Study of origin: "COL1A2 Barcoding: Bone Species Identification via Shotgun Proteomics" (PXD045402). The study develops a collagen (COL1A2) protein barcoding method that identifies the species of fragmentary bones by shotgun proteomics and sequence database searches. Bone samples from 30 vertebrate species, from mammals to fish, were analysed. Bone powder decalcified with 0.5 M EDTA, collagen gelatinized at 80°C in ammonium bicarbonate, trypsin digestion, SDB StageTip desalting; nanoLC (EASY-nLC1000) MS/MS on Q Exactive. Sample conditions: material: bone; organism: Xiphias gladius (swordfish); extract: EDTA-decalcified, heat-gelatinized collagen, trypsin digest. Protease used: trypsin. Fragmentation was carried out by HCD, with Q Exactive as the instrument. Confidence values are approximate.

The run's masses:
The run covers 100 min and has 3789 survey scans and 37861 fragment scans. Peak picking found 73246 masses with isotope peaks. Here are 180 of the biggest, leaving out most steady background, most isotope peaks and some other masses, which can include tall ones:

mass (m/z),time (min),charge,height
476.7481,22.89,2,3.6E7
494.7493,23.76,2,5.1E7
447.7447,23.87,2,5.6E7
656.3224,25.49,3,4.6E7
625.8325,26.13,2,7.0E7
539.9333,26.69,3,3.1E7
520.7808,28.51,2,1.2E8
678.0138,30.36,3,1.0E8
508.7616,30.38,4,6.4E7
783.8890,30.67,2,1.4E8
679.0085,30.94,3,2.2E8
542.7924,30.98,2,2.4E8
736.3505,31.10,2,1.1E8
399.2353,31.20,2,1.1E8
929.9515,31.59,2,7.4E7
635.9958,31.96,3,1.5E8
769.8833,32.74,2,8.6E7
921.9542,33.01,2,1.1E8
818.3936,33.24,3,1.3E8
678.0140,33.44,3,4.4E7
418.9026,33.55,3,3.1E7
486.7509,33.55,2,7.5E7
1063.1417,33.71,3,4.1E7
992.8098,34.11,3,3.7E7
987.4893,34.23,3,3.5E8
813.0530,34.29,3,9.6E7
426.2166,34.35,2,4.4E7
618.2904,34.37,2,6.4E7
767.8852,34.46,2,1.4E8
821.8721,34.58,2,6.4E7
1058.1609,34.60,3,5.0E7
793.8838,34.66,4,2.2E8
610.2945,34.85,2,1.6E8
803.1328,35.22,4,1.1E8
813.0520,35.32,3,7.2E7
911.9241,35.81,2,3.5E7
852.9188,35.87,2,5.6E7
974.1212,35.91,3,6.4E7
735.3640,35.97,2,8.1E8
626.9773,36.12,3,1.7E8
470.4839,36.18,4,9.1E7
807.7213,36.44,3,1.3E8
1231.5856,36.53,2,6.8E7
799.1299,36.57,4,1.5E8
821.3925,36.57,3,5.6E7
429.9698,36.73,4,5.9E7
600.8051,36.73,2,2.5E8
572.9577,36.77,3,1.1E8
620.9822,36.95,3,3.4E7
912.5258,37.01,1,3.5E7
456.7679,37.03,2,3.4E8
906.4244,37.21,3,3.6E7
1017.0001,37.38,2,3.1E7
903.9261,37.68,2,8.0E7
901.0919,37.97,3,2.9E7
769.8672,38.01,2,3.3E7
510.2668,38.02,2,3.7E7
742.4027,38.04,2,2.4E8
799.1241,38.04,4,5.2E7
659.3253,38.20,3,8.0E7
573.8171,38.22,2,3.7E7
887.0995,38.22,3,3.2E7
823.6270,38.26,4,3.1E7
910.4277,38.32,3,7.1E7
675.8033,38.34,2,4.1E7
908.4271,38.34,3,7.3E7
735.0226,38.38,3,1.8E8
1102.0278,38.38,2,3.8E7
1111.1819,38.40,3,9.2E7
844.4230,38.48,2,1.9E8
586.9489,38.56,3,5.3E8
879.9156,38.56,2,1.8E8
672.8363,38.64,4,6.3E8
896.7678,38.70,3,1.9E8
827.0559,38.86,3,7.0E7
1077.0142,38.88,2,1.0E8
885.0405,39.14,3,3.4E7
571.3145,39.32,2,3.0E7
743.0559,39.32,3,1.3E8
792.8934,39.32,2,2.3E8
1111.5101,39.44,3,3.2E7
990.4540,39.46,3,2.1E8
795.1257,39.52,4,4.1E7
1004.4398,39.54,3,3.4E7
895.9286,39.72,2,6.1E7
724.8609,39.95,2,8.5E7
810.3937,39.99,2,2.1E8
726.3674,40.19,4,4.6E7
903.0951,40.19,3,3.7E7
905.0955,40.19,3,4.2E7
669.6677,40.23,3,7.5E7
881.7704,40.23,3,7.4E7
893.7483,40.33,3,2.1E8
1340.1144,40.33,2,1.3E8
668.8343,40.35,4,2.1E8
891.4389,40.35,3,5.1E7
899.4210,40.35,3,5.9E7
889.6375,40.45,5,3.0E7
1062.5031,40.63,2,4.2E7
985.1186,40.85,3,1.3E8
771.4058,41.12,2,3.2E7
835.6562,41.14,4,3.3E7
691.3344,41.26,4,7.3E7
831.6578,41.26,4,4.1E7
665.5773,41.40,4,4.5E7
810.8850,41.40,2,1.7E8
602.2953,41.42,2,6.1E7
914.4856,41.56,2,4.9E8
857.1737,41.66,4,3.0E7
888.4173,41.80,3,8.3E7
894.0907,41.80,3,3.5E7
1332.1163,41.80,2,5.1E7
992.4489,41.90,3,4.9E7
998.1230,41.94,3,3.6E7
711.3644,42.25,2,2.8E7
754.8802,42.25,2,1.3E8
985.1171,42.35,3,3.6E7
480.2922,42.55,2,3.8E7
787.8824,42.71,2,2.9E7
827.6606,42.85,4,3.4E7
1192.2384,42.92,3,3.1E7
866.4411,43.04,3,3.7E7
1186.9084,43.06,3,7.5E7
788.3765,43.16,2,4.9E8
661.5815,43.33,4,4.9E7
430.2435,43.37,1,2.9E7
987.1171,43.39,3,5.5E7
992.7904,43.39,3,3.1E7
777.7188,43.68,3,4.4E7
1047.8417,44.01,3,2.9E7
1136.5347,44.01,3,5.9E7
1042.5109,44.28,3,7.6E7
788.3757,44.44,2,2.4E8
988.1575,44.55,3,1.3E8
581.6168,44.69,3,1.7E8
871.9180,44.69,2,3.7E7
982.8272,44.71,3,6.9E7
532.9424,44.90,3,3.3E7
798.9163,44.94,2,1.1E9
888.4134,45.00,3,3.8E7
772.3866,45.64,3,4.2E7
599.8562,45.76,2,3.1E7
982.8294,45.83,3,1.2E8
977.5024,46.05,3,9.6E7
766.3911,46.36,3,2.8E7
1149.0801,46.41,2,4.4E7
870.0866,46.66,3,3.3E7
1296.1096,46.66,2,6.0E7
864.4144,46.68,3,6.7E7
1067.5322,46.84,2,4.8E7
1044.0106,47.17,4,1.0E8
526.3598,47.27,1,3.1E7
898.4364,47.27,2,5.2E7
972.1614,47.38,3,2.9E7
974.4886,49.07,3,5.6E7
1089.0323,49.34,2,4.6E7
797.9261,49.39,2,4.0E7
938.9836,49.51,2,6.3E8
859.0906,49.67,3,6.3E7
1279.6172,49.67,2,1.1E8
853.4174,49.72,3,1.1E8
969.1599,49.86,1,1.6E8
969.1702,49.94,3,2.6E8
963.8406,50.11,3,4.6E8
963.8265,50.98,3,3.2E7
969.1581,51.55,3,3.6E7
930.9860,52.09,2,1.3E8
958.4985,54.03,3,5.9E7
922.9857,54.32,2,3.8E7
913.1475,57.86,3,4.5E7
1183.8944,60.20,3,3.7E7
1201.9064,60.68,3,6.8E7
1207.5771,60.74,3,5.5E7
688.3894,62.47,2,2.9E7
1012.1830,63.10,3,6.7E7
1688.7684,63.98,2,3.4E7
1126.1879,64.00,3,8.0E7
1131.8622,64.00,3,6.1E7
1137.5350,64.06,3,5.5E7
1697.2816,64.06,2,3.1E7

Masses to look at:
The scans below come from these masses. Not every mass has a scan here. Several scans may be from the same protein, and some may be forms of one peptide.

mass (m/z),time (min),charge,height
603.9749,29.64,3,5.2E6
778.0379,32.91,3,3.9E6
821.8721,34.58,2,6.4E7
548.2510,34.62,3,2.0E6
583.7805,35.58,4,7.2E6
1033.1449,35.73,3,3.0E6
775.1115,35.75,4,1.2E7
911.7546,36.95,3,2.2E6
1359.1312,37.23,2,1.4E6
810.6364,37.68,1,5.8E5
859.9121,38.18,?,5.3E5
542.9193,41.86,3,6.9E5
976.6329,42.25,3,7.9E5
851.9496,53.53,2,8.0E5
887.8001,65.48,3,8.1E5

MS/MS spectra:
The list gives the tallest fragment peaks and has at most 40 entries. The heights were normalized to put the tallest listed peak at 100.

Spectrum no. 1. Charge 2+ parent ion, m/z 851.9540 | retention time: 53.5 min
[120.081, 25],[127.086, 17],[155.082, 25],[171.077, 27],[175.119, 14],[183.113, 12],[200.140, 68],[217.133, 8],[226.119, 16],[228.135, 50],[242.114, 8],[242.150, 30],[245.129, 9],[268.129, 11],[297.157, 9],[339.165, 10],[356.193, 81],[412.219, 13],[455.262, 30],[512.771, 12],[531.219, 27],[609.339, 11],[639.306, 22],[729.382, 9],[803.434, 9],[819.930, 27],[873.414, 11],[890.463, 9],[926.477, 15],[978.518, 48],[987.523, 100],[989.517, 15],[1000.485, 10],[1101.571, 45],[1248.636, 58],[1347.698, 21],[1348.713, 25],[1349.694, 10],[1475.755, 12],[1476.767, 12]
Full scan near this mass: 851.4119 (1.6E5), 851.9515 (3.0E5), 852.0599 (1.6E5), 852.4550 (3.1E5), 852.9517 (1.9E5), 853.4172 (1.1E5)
Interpretation: NIQVFNPSTNSLNVR
P(correct): 0.90
Explained peaks: 175.119: y1, 803.434: y7, 890.463: y8, 987.523: y9, 1101.571: y10, 1248.636: y11, 1347.698: y12, 1475.755: y13, 228.135: b2, 356.193: b3, 455.262: b4, 729.382: y13-H2O^2, 339.165: b3-NH3, 200.140: a2, 242.150: int(IQ), 120.081: imm F, 1348.713: y12 13C, 1476.767: y13 13C

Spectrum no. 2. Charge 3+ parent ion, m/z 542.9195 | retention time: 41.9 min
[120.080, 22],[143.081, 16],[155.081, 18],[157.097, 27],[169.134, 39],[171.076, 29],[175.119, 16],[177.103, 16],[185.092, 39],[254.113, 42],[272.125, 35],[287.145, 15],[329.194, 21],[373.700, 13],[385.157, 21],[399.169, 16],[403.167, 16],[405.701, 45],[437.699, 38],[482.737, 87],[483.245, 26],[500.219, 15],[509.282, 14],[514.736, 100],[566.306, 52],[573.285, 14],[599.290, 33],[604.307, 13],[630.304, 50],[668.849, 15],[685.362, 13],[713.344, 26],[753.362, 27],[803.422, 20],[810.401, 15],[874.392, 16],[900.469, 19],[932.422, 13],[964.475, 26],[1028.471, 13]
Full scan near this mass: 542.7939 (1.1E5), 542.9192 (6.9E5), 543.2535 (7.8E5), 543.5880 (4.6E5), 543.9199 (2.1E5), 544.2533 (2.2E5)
Interpretation: SP[Oxidation]AMPVPGPM[Oxidation]GPM[Oxidation]GPR
P(correct): 0.30
Other candidates: SP[Oxidation]AMPVPGP[Oxidation]MGPM[Oxidation]GPR (prob. 0.15); SP[Oxidation]AMPVPGPM[Oxidation]GP[Oxidation]MGPR (prob. 0.10); SP[Oxidation]AMPVPGP[Oxidation]MGP[Oxidation]MGPR (prob. 0.05); anything else (prob. 0.40)
The fragments leave the site open.
Explained peaks, taking the likeliest candidate: 175.119: y1, 329.194: y3, 573.285: y5, 287.145: y5^2, 630.304: y6, 874.392: y8, 437.699: y8^2, 1028.471: y10, 514.736: y10^2, 272.125: b3, 403.167: b4, 500.219: b5, 599.290: b6, 753.362: b8, 509.282: y5-CH4SO, 566.306: y6-CH4SO, 713.344: y7-CH4SO, 405.701: y8-CH4SO^2, 964.475: y10-CH4SO, 482.737: y10-CH4SO^2, 254.113: b3-H2O, 385.157: b4-H2O, 155.081: int(PG), 157.097: int(P[Oxidation]A-CO), 185.092: int(P[Oxidation]A), 399.169: int(PGPM[Oxidation])

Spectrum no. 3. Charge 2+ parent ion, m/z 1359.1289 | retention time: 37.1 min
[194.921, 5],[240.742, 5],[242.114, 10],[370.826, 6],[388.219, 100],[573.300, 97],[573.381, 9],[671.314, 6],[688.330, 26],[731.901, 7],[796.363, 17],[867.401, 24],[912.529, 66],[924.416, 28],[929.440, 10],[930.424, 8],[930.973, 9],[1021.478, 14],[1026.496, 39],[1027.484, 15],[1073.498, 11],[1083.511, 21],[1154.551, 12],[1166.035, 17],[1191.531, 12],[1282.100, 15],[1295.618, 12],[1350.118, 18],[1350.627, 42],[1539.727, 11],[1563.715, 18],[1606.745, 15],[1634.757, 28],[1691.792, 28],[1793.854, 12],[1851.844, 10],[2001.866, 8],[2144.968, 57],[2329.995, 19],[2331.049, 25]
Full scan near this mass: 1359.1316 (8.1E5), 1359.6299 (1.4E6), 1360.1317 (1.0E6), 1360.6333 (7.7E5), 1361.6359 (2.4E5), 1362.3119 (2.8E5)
Interpretation: GPP[Oxidation]GERGEAGPP[Oxidation]GPAGFAGPP[Oxidation]GADGQP[Oxidation]GAK
P(correct): 0.40
Other candidates: anything else (prob. 0.60)
Explained peaks: 388.219: y4, 573.300: y6, 688.330: y7, 929.440: y10, 1026.496: y11, 1083.511: y12, 1154.551: y13, 1793.854: y20, 1282.100: y28^2, 796.363: b8, 867.401: b9, 924.416: b10, 1021.478: b11, 1191.531: b13, 1563.715: b17, 1634.757: b18, 1691.792: b19, 2144.968: b24, 671.314: b15-H2O^2, 1350.118: p-H2O^2, 1350.627: p-NH3^2, 242.114: int(QP[Oxidation])

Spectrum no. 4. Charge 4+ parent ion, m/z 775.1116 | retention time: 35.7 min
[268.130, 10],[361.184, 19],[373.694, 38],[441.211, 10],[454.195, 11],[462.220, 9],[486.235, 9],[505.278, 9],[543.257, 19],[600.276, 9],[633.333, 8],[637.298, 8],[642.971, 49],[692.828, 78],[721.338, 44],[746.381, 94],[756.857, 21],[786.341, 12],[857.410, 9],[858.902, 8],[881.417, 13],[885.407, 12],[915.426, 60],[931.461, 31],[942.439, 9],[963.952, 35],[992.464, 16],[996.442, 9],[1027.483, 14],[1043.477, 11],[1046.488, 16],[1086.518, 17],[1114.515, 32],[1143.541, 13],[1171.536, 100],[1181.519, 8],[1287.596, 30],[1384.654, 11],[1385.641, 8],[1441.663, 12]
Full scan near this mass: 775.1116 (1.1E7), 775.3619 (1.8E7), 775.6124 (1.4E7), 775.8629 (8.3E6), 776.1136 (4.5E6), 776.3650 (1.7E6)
Interpretation: GASGERGEVGP[Oxidation]TGPP[Oxidation]GFAGPPGSDGQTGARGER
P(correct): 0.30
Other candidates: anything else (prob. 0.70)
Explained peaks: 361.184: y3, 746.381: y7, 373.694: y7^2, 931.461: y9, 1046.488: y10, 1287.596: y13, 1384.654: y14, 692.828: y14^2, 462.220: y14^3, 1441.663: y15, 721.338: y15^2, 756.857: y16^2, 858.902: y18^2, 915.426: y19^2, 963.952: y20^2, 642.971: y20^3, 992.464: y21^2, 942.439: y29^3, 1114.515: b12, 1171.536: b13, 857.410: y8-NH3, 996.442: b11-NH3, 1086.518: a12, 1143.541: a13, 268.130: int(GPP[Oxidation]), 486.235: int(PP[Oxidation]GFA), 543.257: int(PP[Oxidation]GFAG)

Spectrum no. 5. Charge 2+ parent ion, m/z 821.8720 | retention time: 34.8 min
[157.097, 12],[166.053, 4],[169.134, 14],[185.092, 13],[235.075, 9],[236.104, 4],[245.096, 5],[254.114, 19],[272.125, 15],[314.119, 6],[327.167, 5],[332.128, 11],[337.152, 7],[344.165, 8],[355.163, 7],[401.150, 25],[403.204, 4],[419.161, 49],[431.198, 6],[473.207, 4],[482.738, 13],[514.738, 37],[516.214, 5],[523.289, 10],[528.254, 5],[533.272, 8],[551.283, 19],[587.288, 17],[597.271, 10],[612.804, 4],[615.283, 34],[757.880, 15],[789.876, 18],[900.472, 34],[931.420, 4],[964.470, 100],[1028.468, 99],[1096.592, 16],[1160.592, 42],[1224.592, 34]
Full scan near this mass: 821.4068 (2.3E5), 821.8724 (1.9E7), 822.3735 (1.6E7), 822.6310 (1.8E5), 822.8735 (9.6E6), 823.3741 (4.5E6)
Interpretation: no peptide assigned

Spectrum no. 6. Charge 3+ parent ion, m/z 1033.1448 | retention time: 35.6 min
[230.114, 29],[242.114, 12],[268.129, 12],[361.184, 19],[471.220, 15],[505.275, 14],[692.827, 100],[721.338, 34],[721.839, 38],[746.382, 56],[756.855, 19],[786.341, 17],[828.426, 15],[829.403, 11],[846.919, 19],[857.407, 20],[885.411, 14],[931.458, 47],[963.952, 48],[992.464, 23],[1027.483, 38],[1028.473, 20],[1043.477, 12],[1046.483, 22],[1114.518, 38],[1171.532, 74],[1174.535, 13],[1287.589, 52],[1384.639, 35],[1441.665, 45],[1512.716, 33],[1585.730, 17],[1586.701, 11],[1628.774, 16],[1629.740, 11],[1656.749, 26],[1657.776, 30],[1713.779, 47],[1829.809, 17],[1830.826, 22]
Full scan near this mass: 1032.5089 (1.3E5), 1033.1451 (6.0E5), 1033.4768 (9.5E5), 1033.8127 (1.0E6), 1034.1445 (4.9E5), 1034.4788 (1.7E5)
Interpretation: GASGERGEVGP[Oxidation]TGPP[Oxidation]GFAGPPGSDGQTGARGER
P(correct): 0.35
Other candidates: anything else (prob. 0.65)
Explained peaks: 361.184: y3, 746.382: y7, 931.458: y9, 1046.483: y10, 1287.589: y13, 1384.639: y14, 692.827: y14^2, 1441.665: y15, 721.338: y15^2, 1512.716: y16, 756.855: y16^2, 1829.809: y19, 963.952: y20^2, 992.464: y21^2, 1114.518: b12, 1171.532: b13, 1585.730: b17, 1656.749: b18, 1713.779: b19, 857.407: b19^2, 1028.473: y10-H2O, 1027.483: p-NH3^3, 230.114: int(QT), 242.114: int(PGS), 268.129: int(GPP[Oxidation]), 721.839: y15^2 13C, 1830.826: y19 13C

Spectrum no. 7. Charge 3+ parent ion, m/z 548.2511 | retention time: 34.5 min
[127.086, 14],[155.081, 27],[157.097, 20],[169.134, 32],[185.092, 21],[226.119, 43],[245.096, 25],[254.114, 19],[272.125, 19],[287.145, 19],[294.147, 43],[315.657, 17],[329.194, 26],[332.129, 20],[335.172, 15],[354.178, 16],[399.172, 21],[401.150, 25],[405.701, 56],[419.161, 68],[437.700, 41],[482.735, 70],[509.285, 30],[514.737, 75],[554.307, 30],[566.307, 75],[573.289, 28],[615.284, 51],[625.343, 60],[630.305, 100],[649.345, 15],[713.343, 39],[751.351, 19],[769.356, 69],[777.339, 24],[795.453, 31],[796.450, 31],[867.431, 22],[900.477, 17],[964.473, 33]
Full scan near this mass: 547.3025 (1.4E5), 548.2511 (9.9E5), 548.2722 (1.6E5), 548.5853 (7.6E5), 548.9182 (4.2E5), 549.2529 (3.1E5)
Interpretation: SP[Oxidation]AM[Oxidation]PVPGPM[Oxidation]GPM[Oxidation]GPR
P(correct): 0.25
Other candidates: SP[Oxidation]AM[Oxidation]PVPGPM[Oxidation]GP[Oxidation]MGPR (prob. 0.10); anything else (prob. 0.65)
The fragments leave the site open.
Explained peaks, taking the likeliest candidate: 329.194: y3, 573.289: y5, 287.145: y5^2, 630.305: y6, 315.657: y6^2, 777.339: y7, 437.700: y8^2, 514.737: y10^2, 272.125: b3, 419.161: b4, 615.284: b6, 769.356: b8, 509.285: y5-CH4SO, 566.307: y6-CH4SO, 713.343: y7-CH4SO, 405.701: y8-CH4SO^2, 964.473: y10-CH4SO, 482.735: y10-CH4SO^2, 254.114: b3-H2O, 401.150: b4-H2O, 751.351: b8-H2O, 127.086: int(PG-CO), 155.081: int(PG), 157.097: int(P[Oxidation]A-CO), 185.092: int(P[Oxidation]A), 245.096: int(M[Oxidation]P), 332.129: int(P[Oxidation]AM[Oxidation]), 399.172: int(PGPM[Oxidation])

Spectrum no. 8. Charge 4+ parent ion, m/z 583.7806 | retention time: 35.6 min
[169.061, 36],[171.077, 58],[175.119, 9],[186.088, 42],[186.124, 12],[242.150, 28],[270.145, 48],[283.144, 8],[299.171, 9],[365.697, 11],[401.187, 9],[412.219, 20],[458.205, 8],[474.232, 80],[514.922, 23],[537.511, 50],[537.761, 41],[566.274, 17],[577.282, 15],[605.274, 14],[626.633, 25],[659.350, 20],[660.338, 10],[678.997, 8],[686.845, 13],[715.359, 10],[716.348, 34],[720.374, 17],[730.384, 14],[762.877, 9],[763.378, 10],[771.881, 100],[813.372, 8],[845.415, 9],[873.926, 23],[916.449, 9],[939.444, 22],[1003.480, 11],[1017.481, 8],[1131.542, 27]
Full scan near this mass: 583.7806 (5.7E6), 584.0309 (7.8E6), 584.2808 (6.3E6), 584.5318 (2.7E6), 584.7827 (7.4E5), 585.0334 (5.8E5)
Interpretation: no peptide assigned

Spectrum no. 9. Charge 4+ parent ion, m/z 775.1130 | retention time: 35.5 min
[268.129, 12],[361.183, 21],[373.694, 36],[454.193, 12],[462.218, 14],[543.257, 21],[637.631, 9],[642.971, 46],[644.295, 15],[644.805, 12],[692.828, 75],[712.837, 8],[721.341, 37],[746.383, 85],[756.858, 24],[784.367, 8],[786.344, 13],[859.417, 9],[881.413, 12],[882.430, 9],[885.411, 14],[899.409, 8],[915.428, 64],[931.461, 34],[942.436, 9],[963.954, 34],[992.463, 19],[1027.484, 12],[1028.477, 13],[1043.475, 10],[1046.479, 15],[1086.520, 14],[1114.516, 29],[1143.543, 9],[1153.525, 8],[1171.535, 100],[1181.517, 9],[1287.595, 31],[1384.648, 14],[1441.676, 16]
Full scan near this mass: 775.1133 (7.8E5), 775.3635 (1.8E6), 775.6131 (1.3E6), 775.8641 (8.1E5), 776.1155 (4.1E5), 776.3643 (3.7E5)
Interpretation: GASGERGEVGP[Oxidation]TGPP[Oxidation]GFAGPPGSDGQTGARGER
P(correct): 0.30
Other candidates: anything else (prob. 0.70)
Explained peaks: 361.183: y3, 746.383: y7, 373.694: y7^2, 931.461: y9, 1046.479: y10, 1287.595: y13, 644.295: y13^2, 1384.648: y14, 692.828: y14^2, 462.218: y14^3, 1441.676: y15, 721.341: y15^2, 756.858: y16^2, 915.428: y19^2, 963.954: y20^2, 642.971: y20^3, 992.463: y21^2, 942.436: y29^3, 1114.516: b12, 1171.535: b13, 1028.477: y10-H2O, 712.837: y15-NH3^2, 1153.525: b13-H2O, 784.367: b17-H2O^2, 268.129: int(GPP[Oxidation]), 454.193: int(PPGSD), 543.257: int(PP[Oxidation]GFAG)

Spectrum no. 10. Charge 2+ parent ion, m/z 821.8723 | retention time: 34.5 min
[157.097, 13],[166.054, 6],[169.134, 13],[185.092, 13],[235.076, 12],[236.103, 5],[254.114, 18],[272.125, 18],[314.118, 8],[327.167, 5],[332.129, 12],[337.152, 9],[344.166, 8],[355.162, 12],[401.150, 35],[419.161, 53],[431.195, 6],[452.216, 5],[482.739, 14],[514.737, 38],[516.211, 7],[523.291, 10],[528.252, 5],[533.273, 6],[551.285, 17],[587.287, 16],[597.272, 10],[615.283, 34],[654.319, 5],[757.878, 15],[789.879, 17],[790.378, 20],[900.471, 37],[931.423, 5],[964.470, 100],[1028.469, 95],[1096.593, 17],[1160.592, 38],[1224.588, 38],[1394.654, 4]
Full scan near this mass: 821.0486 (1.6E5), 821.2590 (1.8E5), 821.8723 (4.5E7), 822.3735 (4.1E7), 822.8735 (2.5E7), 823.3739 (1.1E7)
Interpretation: not identified

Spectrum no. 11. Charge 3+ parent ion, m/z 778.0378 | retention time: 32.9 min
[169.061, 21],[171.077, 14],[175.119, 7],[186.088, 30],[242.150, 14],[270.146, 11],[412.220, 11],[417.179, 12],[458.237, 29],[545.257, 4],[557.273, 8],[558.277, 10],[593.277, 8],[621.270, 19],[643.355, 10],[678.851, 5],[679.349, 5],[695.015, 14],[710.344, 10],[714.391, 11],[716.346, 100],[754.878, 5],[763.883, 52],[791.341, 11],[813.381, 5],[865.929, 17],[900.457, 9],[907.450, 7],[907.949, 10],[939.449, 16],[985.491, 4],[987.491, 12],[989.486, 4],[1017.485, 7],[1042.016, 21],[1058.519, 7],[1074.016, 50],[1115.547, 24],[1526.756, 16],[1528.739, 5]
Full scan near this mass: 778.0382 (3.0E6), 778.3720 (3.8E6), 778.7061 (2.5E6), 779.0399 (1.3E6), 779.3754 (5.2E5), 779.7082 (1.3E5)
Interpretation: unidentified

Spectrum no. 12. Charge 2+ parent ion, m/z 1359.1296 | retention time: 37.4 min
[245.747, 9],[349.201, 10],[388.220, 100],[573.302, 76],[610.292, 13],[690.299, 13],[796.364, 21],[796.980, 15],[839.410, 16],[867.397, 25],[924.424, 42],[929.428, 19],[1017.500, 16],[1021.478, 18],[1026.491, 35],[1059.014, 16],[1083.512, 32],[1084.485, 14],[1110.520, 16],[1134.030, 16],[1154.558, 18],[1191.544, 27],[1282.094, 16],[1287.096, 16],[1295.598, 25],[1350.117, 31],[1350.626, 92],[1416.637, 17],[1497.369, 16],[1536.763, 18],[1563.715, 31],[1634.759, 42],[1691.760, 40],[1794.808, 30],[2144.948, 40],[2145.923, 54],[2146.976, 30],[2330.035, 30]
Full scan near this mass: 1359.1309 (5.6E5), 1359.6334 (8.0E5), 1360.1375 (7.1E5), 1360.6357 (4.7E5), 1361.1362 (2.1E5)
Interpretation: GPP[Oxidation]GERGEAGPP[Oxidation]GPAGFAGPP[Oxidation]GADGQP[Oxidation]GAK
P(correct): 0.40
Other candidates: anything else (prob. 0.60)
Explained peaks: 388.220: y4, 573.302: y6, 929.428: y10, 1026.491: y11, 1083.512: y12, 1154.558: y13, 1282.094: y28^2, 610.292: b6, 796.364: b8, 867.397: b9, 924.424: b10, 1021.478: b11, 1191.544: b13, 1416.637: b16, 1563.715: b17, 1634.759: b18, 1691.760: b19, 2144.948: b24, 2330.035: b26, 1350.117: p-H2O^2, 1350.626: p-NH3^2

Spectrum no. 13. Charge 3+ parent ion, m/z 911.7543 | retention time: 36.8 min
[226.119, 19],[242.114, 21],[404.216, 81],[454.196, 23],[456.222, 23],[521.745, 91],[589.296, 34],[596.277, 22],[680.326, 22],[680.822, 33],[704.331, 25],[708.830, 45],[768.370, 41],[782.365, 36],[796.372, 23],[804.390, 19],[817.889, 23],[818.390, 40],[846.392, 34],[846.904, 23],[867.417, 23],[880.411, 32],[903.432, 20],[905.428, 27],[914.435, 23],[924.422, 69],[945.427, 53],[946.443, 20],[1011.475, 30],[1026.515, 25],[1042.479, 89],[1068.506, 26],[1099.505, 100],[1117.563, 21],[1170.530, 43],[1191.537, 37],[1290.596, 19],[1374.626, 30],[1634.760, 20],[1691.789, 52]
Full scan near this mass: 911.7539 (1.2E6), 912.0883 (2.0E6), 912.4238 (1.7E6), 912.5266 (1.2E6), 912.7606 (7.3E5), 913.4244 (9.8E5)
Interpretation: GPP[Oxidation]GERGEAGPP[Oxidation]GPAGFAGP[Oxidation]P[Oxidation]GADGQP[Oxidation]GAK
P(correct): 0.35
Other candidates: anything else (prob. 0.65)
Explained peaks: 1042.479: y11, 521.745: y11^2, 1099.505: y12, 1170.530: y13, 1374.626: y15, 905.428: y20^2, 454.196: b5, 796.372: b8, 924.422: b10, 1191.537: b13, 596.277: b13^2, 680.326: b15^2, 708.830: b16^2, 782.365: b17^2, 1634.760: b18, 817.889: b18^2, 1691.789: b19, 846.392: b19^2, 456.222: y10-H2O^2, 768.370: a8, 226.119: int(AGP), 242.114: int(QP[Oxidation]), 680.822: b15^2 13C, 818.390: b18^2 13C

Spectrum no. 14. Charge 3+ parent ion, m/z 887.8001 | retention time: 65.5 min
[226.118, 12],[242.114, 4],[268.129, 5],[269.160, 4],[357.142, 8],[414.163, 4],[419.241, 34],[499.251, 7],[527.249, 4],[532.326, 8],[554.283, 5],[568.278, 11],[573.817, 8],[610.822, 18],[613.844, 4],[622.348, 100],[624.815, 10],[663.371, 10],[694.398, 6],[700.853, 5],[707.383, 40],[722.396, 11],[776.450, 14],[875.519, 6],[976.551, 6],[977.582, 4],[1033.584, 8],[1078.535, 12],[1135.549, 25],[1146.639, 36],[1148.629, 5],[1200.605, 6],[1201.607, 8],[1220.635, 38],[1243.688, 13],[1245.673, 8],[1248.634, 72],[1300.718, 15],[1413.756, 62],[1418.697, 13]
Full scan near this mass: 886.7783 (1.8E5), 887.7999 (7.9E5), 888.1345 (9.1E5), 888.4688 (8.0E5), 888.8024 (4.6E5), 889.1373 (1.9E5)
Interpretation: GPP[Oxidation]GRAGLP[Oxidation]GADGLP[Oxidation]GPP[Oxidation]GTVLMLPFR
P(correct): 0.70
Other candidates: anything else (prob. 0.30)
Explained peaks: 419.241: y3, 532.326: y4, 663.371: y5, 776.450: y6, 875.519: y7, 1033.584: y9, 1146.639: y10, 573.817: y10^2, 1243.688: y11, 622.348: y11^2, 1300.718: y12, 1413.756: y13, 707.383: y13^2, 268.129: b3, 722.396: b8, 1078.535: b12, 1135.549: b13, 568.278: b13^2, 1248.634: b14, 624.815: b14^2, 1418.697: b16, 700.853: b16-H2O^2, 694.398: a8, 1220.635: a14, 242.114: int(P[Oxidation]GA), 357.142: int(P[Oxidation]GAD), 414.163: int(P[Oxidation]GADG), 527.249: int(P[Oxidation]GADGL)

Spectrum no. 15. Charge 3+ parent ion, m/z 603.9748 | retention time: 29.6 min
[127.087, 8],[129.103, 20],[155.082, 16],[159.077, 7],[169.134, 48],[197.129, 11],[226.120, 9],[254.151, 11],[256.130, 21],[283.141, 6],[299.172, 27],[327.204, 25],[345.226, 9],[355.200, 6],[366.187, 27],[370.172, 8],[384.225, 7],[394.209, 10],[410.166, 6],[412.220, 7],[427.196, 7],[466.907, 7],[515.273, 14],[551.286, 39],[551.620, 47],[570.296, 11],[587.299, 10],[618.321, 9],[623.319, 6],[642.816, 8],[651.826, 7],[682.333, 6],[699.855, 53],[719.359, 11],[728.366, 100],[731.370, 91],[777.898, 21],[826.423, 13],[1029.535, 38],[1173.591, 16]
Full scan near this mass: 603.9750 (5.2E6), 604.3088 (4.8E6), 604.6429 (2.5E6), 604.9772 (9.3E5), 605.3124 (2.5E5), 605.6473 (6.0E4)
Interpretation: TGPVGPQGSP[Oxidation]GKP[Oxidation]GSEGLR
P(correct): 0.75
Other candidates: anything else (prob. 0.25)
Explained peaks: 345.226: y3, 618.321: y6, 731.370: y7, 366.187: y7^2, 1029.535: y10, 515.273: y10^2, 1173.591: y12, 587.299: y12^2, 699.855: y14^2, 728.366: y15^2, 777.898: y16^2, 826.423: y17^2, 551.286: y17^3, 570.296: y18^3, 159.077: b2, 256.130: b3, 355.200: b4, 412.220: b5, 642.816: y13-NH3^2, 719.359: y15-H2O^2, 394.209: b5-H2O, 327.204: a4, 384.225: a5, 127.087: int(GP-CO), 155.082: int(GP), 169.134: int(PV-CO), 197.129: int(PV), 226.120: int(PQ), 254.151: int(GPV), 283.141: int(GPQ), 299.172: int(P[Oxidation]GK), 370.172: int(PQGS), 551.620: y17^3 13C

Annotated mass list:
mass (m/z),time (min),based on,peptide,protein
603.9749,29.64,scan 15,TGPVGPQGSP[Oxidation]GKP[Oxidation]GSEGLR (uncertain),"Collagen type V alpha 1 chain (A0A3B4TY04), if the peptide is right"
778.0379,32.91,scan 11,not assigned,-
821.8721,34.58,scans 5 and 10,not assigned,-
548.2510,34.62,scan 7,SP[Oxidation]AM[Oxidation]PVPGPM[Oxidation]GPM[Oxidation]GPR (only a guess),"COL1A1, if the peptide is right"
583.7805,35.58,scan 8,not assigned,-
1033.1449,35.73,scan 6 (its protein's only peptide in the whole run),GASGERGEVGP[Oxidation]TGPP[Oxidation]GFAGPPGSDGQTGARGER (only a guess),"col1a2, if the peptide is right (rests on one peptide)"
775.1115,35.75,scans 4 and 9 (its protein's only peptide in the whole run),GASGERGEVGP[Oxidation]TGPP[Oxidation]GFAGPPGSDGQTGARGER (only a guess),"col1a2, if the peptide is right (rests on one peptide)"
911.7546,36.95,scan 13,GPP[Oxidation]GERGEAGPP[Oxidation]GPAGFAGP[Oxidation]P[Oxidation]GADGQP[Oxidation]GAK (only a guess),"COL1A1, if the peptide is right"
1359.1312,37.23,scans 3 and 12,GPP[Oxidation]GERGEAGPP[Oxidation]GPAGFAGPP[Oxidation]GADGQP[Oxidation]GAK (only a guess),"COL1A1, if the peptide is right"
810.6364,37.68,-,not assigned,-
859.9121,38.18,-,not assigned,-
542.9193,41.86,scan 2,SP[Oxidation]AMPVPGPM[Oxidation]GPM[Oxidation]GPR (only a guess),"COL1A1, if the peptide is right"
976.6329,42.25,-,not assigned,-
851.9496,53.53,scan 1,NIQVFNPSTNSLNVR,Collagen alpha-1(XII) chain (A0A3B4UBU8)
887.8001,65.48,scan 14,GPP[Oxidation]GRAGLP[Oxidation]GADGLP[Oxidation]GPP[Oxidation]GTVLMLPFR (uncertain),"Collagen type V alpha 1 chain (A0A3B4TY04), if the peptide is right"